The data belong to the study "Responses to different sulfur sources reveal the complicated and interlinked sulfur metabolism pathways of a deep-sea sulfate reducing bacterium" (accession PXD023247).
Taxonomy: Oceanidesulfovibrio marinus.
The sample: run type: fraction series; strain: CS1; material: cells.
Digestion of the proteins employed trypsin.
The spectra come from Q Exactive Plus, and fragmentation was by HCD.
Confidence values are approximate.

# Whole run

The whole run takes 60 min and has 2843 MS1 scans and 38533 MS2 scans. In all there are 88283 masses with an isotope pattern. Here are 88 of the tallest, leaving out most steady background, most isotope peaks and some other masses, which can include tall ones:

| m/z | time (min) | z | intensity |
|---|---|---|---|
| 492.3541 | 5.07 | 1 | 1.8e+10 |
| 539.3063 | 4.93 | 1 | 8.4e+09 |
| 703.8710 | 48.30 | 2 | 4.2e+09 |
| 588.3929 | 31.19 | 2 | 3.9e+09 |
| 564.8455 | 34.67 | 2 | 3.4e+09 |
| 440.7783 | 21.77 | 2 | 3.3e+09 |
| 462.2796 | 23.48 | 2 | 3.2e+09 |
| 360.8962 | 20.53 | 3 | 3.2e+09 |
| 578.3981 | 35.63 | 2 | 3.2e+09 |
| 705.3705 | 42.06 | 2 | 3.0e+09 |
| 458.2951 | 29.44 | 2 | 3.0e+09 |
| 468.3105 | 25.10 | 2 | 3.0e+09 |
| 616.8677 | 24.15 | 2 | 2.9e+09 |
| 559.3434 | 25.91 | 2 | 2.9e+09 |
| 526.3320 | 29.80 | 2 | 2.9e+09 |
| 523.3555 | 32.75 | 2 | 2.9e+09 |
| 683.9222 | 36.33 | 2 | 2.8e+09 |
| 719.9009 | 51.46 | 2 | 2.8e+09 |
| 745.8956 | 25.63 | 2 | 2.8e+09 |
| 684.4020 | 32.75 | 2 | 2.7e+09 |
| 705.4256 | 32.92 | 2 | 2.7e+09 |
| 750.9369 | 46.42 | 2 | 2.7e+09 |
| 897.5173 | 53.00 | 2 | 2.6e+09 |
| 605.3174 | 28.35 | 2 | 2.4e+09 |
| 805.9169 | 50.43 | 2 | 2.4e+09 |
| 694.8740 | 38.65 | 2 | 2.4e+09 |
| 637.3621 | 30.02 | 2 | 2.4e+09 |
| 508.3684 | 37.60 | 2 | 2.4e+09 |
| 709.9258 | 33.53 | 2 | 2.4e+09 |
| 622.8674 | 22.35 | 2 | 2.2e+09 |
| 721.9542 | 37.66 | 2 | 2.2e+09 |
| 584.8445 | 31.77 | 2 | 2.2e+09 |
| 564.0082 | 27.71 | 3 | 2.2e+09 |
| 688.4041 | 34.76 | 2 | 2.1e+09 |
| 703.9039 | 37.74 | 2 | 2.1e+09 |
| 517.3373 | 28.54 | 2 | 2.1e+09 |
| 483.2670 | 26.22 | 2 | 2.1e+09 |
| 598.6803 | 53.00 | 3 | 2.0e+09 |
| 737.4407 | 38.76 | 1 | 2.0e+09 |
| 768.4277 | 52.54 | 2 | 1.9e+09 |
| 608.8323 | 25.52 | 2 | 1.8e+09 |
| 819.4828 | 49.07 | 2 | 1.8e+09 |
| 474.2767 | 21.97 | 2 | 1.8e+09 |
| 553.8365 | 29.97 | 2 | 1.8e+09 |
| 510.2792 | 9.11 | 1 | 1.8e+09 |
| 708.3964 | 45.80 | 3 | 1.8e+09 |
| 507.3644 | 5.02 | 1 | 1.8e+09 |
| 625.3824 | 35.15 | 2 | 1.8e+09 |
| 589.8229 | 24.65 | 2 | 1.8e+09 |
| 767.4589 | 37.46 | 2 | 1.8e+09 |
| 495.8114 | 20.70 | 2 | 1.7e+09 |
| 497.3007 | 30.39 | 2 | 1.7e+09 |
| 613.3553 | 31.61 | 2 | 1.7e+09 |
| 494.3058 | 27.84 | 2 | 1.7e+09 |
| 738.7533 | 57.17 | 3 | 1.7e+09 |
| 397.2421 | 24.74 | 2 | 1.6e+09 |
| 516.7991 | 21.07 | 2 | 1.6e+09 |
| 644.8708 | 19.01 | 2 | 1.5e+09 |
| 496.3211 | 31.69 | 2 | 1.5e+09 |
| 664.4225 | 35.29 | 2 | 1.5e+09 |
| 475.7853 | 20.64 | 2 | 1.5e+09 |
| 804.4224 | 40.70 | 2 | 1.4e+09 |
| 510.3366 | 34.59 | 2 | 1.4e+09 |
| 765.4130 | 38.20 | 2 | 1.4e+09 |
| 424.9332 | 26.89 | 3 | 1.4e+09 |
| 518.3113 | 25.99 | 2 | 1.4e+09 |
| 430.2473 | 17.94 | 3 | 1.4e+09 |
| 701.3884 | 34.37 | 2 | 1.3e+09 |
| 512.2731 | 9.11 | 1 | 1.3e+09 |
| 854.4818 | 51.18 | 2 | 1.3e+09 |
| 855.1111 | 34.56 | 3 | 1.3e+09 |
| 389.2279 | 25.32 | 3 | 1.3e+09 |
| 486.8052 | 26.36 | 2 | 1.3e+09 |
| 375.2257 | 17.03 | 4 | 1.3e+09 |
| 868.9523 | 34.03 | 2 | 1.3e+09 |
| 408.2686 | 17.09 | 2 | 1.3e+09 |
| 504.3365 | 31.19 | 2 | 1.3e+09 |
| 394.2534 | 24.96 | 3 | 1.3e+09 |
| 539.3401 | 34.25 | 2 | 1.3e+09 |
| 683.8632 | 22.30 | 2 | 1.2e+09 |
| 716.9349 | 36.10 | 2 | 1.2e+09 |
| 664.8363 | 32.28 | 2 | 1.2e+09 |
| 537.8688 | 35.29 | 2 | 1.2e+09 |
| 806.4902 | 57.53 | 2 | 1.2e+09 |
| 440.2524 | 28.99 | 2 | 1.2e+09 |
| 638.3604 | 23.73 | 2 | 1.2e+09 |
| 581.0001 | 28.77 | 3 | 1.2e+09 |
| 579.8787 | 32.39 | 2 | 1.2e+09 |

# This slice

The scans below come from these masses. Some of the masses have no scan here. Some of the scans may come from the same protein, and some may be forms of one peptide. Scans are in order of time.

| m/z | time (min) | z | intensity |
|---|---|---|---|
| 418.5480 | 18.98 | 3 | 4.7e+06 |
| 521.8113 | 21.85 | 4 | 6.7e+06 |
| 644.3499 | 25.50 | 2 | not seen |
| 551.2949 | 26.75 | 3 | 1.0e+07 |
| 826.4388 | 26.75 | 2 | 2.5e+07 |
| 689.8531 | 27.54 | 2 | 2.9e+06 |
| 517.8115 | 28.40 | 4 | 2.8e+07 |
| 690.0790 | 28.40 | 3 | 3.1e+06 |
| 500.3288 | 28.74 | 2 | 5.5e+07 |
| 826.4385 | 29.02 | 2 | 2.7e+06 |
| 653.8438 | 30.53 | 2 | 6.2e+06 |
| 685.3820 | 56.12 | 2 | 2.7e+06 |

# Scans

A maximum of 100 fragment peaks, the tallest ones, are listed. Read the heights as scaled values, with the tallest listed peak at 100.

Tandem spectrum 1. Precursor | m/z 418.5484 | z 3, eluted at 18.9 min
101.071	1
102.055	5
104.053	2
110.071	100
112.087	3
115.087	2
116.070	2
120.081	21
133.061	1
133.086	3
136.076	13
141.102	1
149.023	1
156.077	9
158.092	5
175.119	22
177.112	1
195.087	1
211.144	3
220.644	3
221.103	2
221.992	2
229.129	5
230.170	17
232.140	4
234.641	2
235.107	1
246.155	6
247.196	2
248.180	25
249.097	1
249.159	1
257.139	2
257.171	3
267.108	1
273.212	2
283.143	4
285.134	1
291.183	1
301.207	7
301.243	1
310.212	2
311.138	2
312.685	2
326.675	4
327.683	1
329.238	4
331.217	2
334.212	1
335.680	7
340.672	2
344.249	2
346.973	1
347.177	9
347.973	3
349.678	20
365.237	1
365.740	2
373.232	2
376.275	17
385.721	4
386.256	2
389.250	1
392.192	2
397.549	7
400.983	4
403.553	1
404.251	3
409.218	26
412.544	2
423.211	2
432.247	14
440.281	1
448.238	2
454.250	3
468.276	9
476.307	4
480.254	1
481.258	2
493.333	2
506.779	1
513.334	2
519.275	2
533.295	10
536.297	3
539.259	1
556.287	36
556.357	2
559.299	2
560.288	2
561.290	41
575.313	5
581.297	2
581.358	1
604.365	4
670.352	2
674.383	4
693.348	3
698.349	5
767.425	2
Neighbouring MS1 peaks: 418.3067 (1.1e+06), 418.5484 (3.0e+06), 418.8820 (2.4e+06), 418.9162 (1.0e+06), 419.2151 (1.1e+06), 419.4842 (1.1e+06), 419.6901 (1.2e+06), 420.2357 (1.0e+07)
First choice: (+229.16)-AMEHFYAR 99%
From: Translation initiation factor eIF2B subunit gamma (DQK91_11500, A0A6P1ZJ62)
Peak labels:
imm(E)	102.06
imm(M)	104.05
imm(H)	110.07
imm(R-NH3)	112.09
imm(F)	120.08
imm(Y)	136.08
y1-NH3	158.09
y1	175.12
y2-NH3	229.13
tag ion	230.17
int YA	235.11
y2	246.16
int EH-H2O	249.10
int HF-CO	257.14
int EH	267.11
a1	273.21
int FY-CO	283.14
int HF	285.13
b1	301.21
int FY	311.14
b4-H2O^2	340.67
y5^2	347.18
b4^2	349.68
y3-NH3	392.19
a2	404.25
y3	409.22
prec-H2O^3	412.54
b5^2	423.21
b2	432.25
a3	533.30
y4-NH3	539.26
y4	556.29
b3	561.29
a4	670.35
y5	693.35
b4	698.35

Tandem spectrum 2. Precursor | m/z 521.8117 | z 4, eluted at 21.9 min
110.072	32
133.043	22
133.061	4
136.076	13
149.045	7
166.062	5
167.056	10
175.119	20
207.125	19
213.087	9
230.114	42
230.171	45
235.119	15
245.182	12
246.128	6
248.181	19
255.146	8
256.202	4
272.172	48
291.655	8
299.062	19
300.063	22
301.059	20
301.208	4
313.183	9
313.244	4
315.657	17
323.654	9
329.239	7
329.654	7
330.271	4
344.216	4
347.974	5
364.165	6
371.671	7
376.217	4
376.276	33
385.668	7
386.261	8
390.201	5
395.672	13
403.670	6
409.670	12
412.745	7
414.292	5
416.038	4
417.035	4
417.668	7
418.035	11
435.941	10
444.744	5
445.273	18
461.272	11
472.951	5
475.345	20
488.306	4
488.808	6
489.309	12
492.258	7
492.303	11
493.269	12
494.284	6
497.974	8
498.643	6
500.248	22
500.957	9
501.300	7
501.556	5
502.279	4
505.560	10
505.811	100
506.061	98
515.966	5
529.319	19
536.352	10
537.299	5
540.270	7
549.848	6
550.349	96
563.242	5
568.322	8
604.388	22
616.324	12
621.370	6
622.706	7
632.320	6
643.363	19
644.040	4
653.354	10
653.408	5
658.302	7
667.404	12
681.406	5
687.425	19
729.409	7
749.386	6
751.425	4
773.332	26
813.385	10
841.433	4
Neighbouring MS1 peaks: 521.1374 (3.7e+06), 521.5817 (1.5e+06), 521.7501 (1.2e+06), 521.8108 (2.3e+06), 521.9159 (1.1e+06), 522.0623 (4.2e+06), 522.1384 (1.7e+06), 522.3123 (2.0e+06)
First choice: (+229.16)-ALDNVK(+229.16)PHM(+15.99)EVK(+229.16) 99%
From: Small ribosomal subunit protein uS7 (rpsG, A0A6P1ZH07)
Peak labels:
imm(H)	110.07
tag ion	230.17
b1	301.21
y4-CH4SO^2	344.22
y4^2	376.22
y1	376.28
y5-CH4SO^2	412.75
b2	414.29
y5^2	444.74
b8^3	445.27
y6-CH4SO^2	461.27
y2	475.35
y6^2	493.27
b9^3	494.28
prec-CH4SO^4	505.81
prec-CH4SO^4 13C	506.06
b3	529.32
b10^3	537.30
b6^2	550.35
y3	604.39
b4	643.36
b8^2	667.40
y4-CH4SO	687.43
y4	751.43

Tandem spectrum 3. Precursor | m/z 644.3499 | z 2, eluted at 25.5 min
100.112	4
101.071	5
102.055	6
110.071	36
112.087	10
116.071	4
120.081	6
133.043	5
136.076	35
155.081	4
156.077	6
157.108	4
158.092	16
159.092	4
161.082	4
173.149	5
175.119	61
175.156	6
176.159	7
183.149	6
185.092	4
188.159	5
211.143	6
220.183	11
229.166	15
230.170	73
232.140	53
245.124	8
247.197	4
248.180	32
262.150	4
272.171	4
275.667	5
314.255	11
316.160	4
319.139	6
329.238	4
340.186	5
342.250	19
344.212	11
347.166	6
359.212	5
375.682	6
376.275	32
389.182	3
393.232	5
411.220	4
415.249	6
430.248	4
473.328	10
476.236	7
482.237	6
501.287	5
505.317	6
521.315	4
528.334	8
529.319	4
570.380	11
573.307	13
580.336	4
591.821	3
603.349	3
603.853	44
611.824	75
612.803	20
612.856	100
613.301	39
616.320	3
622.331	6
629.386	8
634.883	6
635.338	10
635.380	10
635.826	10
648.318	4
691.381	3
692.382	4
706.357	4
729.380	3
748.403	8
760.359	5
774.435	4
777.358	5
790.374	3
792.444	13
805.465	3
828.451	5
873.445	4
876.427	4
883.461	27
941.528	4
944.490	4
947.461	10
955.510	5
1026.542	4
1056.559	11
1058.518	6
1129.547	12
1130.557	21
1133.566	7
First choice: (+229.16)-NALTYYASR 99%
From: Translation initiation factor eIF2B subunit gamma (DQK91_11500, A0A6P1ZJ62)
Peak labels:
imm(R-NH3)	112.09
imm(Y)	136.08
y1-H2O	157.11
y1-NH3	158.09
y1	175.12
tag ion	230.17
y2-NH3	245.12
y2	262.15
y3-NH3	316.16
b1	344.21
b2	415.25
b3	528.33
b4	629.39
prec-H2O^2	635.34
prec-NH3^2	635.83
y6	760.36
b5-H2O	774.44
b5	792.44
y7	873.45
y8	944.49
b6	955.51
b7	1026.54

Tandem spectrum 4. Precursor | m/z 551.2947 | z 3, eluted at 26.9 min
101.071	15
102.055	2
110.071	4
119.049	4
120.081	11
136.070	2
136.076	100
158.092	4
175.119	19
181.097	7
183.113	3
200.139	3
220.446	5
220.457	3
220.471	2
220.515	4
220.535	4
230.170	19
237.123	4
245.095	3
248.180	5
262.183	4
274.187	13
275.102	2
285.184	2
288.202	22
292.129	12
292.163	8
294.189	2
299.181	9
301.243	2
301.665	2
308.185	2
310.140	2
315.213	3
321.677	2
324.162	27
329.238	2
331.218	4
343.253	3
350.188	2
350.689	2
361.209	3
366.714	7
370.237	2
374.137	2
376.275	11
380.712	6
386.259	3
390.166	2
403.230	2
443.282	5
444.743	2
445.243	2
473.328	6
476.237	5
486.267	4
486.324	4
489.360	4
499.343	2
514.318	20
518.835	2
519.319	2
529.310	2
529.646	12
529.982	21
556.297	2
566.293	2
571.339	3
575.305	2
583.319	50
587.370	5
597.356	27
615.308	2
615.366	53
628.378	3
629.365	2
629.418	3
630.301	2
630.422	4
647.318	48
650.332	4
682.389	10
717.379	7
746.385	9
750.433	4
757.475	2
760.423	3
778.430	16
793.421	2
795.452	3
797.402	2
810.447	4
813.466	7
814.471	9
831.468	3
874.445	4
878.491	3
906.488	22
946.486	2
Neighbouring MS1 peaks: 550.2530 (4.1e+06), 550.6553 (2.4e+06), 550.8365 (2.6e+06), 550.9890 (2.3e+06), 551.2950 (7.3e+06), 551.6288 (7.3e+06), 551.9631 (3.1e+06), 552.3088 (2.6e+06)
First choice: (+229.16)-VGGATYQVPM(+15.99)EVR 99%
From: Small ribosomal subunit protein uS7 (rpsG, A0A6P1ZH07)
Peak labels:
imm(Q)	101.07
imm(E)	102.06
imm(Y)	136.08
y1-NH3	158.09
y1	175.12
tag ion	230.17
int PM(+15.99)	245.10
y2	274.19
int YQ	292.13
y5-CH4SO^2	292.16
a1	301.24
y5^2	324.16
b1	329.24
int PM(+15.99)E	374.14
b2	386.26
y3	403.23
b3	443.28
y4-CH4SO	486.27
a4	486.32
b4	514.32
y5-CH4SO	583.32
a5	587.37
b5-H2O	597.36
b5	615.37
y5	647.32
y6-CH4SO	682.39
y6	746.39
a6	750.43
b6-H2O	760.42
b6	778.43
y7-CH4SO	810.45
y7	874.45
a7	878.49
b7	906.49

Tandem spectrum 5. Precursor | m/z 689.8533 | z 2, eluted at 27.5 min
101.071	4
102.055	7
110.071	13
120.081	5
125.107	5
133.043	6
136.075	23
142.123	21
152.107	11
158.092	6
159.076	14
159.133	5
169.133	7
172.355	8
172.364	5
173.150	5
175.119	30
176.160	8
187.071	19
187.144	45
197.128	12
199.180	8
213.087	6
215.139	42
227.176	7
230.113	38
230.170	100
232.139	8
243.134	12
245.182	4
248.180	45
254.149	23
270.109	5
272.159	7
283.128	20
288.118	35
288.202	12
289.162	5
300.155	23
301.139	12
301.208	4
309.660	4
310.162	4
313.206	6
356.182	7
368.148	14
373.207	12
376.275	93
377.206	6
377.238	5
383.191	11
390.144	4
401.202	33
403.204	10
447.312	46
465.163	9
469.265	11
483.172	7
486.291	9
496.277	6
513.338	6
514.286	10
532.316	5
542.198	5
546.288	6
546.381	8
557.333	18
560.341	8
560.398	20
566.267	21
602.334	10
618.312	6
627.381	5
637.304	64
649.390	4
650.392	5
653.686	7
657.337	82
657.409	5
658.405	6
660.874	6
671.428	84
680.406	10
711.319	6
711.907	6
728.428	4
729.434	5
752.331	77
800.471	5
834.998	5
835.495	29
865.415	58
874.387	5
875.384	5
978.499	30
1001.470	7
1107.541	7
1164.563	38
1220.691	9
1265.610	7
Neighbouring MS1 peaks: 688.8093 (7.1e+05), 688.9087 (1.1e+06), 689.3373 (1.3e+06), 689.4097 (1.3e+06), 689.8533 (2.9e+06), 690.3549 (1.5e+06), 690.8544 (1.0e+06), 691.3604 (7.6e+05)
First choice: LTGELLDAYNNR 99%
From: Small ribosomal subunit protein uS7 (rpsG, A0A6P1ZH07)
Peak labels:
imm(E)	102.06
imm(Y)	136.08
y1-NH3	158.09
y1	175.12
a2	187.14
b2-H2O	197.13
b2	215.14
b3-H2O	254.15
int TGE-H2O	270.11
b3	272.16
int TGE	288.12
y2	289.16
int GEL	300.16
a4	373.21
b4-H2O	383.19
b4	401.20
y3	403.20
a5	486.29
b5-H2O	496.28
b5	514.29
y4	566.27
y5	637.30
y6	752.33
y7	865.42
y8	978.50
y9	1107.54
y10	1164.56
y11	1265.61

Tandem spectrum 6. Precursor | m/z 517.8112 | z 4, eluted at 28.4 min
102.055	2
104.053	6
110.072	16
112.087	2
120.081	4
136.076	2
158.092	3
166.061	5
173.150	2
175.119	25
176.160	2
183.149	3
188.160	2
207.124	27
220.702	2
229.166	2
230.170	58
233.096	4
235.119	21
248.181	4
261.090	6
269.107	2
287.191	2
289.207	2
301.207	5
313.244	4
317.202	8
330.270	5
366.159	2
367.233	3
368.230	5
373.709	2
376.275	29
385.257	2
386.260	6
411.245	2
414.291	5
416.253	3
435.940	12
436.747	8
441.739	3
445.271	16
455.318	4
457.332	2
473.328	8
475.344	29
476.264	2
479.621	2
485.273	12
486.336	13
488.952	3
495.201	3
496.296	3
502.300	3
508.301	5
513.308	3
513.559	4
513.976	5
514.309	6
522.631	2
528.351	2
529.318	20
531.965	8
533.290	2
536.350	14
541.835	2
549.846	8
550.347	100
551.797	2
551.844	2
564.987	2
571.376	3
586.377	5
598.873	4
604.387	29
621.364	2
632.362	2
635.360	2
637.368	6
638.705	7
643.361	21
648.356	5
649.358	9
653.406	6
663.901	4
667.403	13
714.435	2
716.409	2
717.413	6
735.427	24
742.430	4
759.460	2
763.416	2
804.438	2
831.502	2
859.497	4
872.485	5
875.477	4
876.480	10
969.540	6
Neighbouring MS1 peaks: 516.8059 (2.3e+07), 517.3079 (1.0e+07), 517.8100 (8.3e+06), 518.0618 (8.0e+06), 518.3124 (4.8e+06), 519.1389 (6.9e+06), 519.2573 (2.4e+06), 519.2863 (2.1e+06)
Relative to scan 2, the neutral mass is about 16.00 Da lighter. Recurring here: that scan's b3, b4, b6^2, b8^2, b8^3, y1, y2 and y3. Moved by the same mass, divided by the ion's charge: scan 2's b9^3 to 488.95, b10^3 to 531.97, y4 to 735.43, y5^2 to 436.75, y6^2 to 485.27.
First choice: (+229.16)-ALDNVK(+229.16)PHMEVK(+229.16) 99%
From: Small ribosomal subunit protein uS7 (rpsG, A0A6P1ZH07)
Peak labels:
imm(E)	102.06
imm(M)	104.05
imm(H)	110.07
int PH-CO	207.12
tag ion	230.17
int ME-CO	233.10
int PH	235.12
int ME	261.09
int HM	269.11
b1	301.21
int PHM	366.16
y1	376.28
b2	414.29
y5^2	436.75
b8^3	445.27
int K(+229.16)P	455.32
y2-H2O	457.33
y2	475.34
y6-H2O^2	476.26
y6^2	485.27
b9^3	488.95
int PHME	495.20
prec-H2O^4	513.31
prec-H2O^4 13C	513.56
y9^3	513.98
y9^3 13C	514.31
b3	529.32
b10^3	531.97
b6-NH3^2	541.84
b6^2	550.35
b11^3	564.99
int NVK(+229.16)	571.38
y3-H2O	586.38
b7^2	598.87
y3	604.39
b4	643.36
y7^2	663.90
b8^2	667.40
a5	714.44
y4-H2O	717.41
y4	735.43
b5	742.43
y5	872.49
y6	969.54

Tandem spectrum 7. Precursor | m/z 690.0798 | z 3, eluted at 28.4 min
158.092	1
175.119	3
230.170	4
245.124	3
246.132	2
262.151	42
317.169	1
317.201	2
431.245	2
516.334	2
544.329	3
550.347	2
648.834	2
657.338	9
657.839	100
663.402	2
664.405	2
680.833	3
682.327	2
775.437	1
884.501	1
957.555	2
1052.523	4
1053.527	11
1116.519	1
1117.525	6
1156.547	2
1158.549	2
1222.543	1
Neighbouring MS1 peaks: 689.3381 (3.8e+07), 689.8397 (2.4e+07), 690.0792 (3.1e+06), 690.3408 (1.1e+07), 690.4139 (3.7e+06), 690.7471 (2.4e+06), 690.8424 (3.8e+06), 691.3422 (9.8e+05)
First choice: (+229.16)-ALDNVK(+229.16)PHMEVK(+229.16) 55%
From: Small ribosomal subunit protein uS7 (rpsG, A0A6P1ZH07), if the peptide is right
Peak labels:
tag ion	230.17
b6^2	550.35
y11^2	884.50

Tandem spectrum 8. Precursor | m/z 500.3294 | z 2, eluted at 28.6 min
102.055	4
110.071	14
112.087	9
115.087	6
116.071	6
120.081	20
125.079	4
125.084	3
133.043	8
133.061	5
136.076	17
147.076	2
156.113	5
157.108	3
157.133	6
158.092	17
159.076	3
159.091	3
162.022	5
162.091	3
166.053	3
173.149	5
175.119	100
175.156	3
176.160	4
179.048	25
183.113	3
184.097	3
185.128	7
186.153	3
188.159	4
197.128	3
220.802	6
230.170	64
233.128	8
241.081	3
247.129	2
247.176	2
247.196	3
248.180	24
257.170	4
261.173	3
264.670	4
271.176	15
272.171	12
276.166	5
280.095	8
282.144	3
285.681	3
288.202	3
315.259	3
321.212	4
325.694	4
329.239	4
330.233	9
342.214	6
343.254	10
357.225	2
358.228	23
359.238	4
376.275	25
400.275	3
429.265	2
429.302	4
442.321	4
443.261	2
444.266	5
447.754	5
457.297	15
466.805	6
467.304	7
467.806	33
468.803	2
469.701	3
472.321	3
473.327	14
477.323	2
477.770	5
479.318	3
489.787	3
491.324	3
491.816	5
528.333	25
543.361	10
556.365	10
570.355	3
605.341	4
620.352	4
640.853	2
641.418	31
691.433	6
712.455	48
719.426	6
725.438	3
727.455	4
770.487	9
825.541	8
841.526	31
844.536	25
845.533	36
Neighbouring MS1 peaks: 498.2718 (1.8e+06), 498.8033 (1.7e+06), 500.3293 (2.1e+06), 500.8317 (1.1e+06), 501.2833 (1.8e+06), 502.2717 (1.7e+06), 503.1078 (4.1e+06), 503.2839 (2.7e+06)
First choice: (+229.16)-QVALAIR 99%
From: Small ribosomal subunit protein uS7 (rpsG, A0A6P1ZH07)
Peak labels:
imm(R-NH3)	112.09
y1-H2O	157.11
y1-NH3	158.09
y1	175.12
tag ion	230.17
y2-NH3	271.18
y2	288.20
a1	330.23
y3-NH3	342.21
b1	358.23
y3	359.24
a2	429.30
b2	457.30
y4	472.32
prec-H2O^2	491.32
prec-NH3^2	491.82
b3	528.33
y5	543.36
b4	641.42
b5	712.46
b6	825.54

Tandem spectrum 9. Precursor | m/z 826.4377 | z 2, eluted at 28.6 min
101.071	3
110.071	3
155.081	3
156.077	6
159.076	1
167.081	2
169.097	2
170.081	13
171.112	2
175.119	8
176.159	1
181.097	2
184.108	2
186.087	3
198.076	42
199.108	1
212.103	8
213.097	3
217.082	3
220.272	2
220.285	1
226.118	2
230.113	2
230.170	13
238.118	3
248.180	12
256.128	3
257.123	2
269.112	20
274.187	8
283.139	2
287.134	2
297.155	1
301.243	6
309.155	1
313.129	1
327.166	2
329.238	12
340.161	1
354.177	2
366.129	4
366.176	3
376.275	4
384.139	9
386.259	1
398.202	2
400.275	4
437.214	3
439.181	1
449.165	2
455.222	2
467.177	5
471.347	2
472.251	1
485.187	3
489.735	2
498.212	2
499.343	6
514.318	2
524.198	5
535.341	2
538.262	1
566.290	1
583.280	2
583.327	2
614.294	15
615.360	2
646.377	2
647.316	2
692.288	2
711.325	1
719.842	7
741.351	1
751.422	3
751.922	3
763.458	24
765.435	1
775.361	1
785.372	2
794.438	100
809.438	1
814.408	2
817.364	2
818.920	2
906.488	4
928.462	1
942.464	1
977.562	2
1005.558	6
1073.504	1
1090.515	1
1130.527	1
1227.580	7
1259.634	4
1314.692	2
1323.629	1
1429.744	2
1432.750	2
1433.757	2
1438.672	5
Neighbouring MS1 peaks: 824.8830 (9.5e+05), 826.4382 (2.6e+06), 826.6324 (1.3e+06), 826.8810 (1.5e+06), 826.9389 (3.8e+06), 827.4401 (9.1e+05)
The same neutral mass as scan 4, at another charge, but 2 min later. Recurring here: scan 4's b1, b2, b4, b5, b7, y1, y2 and y5.
First choice: (+229.16)-VGGATYQVPM(+15.99)EVR 90%
From: Small ribosomal subunit protein uS7 (rpsG, A0A6P1ZH07)
Peak labels:
imm(Q)	101.07
y1	175.12
tag ion	230.17
y2	274.19
a1	301.24
b1	329.24
b2	386.26
b4	514.32
b5	615.36
y5	647.32
prec-CH4SO^2	794.44
b7	906.49
a8	977.56
b8	1005.56
y12-CH4SO	1259.63
b11-CH4SO	1314.69
y12	1323.63

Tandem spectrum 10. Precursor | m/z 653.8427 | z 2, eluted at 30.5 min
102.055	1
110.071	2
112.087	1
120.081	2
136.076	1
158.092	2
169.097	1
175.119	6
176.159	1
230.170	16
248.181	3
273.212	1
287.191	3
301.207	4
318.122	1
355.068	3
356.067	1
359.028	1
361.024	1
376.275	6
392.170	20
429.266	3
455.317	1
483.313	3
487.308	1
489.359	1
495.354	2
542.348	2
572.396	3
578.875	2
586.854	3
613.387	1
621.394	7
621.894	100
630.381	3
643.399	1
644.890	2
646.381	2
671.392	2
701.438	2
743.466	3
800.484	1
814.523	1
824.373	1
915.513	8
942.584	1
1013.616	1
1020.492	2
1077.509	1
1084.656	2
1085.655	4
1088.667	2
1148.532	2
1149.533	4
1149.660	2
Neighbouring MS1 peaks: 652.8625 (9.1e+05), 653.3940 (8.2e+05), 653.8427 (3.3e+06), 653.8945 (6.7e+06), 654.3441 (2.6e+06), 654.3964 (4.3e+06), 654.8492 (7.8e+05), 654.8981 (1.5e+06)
First choice: (+229.16)-GPVFLGDGC(+57.02)R 99%
From: Translation initiation factor eIF2B subunit gamma (DQK91_11500, A0A6P1ZJ62)
Peak labels:
imm(R-NH3)	112.09
imm(F)	120.08
y1-NH3	158.09
y1	175.12
tag ion	230.17
b1	287.19
y2-NH3	318.12
y3	392.17
a3	455.32
b3	483.31
b4	630.38
b5	743.47
b6	800.48
y7	824.37
b7	915.51
y9	1020.49

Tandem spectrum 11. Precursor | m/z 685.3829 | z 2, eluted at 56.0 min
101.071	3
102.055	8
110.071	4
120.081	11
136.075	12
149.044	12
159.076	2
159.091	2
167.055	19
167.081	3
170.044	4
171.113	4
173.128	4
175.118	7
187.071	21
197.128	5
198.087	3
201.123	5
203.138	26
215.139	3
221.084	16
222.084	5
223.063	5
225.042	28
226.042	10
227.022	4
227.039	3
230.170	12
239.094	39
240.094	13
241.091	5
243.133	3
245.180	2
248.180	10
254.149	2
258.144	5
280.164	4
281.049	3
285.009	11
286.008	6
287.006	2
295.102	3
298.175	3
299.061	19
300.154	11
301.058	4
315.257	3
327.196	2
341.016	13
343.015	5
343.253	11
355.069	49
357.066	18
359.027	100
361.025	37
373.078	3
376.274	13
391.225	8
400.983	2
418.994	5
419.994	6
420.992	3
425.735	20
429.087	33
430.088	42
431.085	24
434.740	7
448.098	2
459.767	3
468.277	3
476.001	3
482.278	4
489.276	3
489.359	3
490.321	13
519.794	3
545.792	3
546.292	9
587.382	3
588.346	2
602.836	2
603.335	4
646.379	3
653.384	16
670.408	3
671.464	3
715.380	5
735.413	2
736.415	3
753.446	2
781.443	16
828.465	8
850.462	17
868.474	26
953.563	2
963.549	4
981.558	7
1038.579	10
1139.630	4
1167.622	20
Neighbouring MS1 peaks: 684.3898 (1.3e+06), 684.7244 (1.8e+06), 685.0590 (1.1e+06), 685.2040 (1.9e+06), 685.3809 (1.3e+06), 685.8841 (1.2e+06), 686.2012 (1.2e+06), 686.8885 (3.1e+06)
First choice: (+229.16)-IFYQSLGELA 99%
From: Small ribosomal subunit protein uS7 (rpsG, A0A6P1ZH07)
Peak labels:
imm(Q)	101.07
imm(E)	102.06
imm(F)	120.08
imm(Y)	136.08
y2	203.14
tag ion	230.17
a1	315.26
b1	343.25
b2	490.32
b3	653.38
a4	753.45
b4	781.44
b5-H2O	850.46
b5	868.47
a6	953.56
b6-H2O	963.55
b6	981.56
b7	1038.58
a8	1139.63
b8	1167.62

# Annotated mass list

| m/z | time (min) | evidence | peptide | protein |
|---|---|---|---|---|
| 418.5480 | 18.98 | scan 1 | (+229.16)-AMEHFYAR | Translation initiation factor eIF2B subunit gamma (A0A6P1ZJ62) |
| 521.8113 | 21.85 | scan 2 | (+229.16)-ALDNVK(+229.16)PHM(+15.99)EVK(+229.16) | rpsG |
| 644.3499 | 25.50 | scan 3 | (+229.16)-NALTYYASR | Translation initiation factor eIF2B subunit gamma (A0A6P1ZJ62) |
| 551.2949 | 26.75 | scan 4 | (+229.16)-VGGATYQVPM(+15.99)EVR | rpsG |
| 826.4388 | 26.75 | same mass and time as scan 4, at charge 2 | (+229.16)-VGGATYQVPM(+15.99)EVR | rpsG |
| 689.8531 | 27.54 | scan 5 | LTGELLDAYNNR | rpsG |
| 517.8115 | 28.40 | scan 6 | (+229.16)-ALDNVK(+229.16)PHMEVK(+229.16) | rpsG |
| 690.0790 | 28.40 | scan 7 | (+229.16)-ALDNVK(+229.16)PHMEVK(+229.16) (uncertain) | rpsG, if the peptide is right |
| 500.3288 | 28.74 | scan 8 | (+229.16)-QVALAIR | rpsG |
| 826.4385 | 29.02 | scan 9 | (+229.16)-VGGATYQVPM(+15.99)EVR | rpsG |
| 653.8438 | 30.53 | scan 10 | (+229.16)-GPVFLGDGC(+57.02)R | Translation initiation factor eIF2B subunit gamma (A0A6P1ZJ62) |
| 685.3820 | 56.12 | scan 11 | (+229.16)-IFYQSLGELA | rpsG |

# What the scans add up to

- Scans 1, 3 and 10: 3 peptides of Translation initiation factor eIF2B subunit gamma (DQK91_11500, A0A6P1ZJ62). These scans cover residues 127-135, 239-248 and 583-590 of its 611 residues.
- Scans 2, 4, 5, 6, 8, 9 and 11: 5 peptides of Small ribosomal subunit protein uS7 (rpsG, A0A6P1ZH07). These scans cover residues 42-51, 65-76, 80-92, 96-102 and 120-131 of its 156 residues. Scan 7 may belong here too.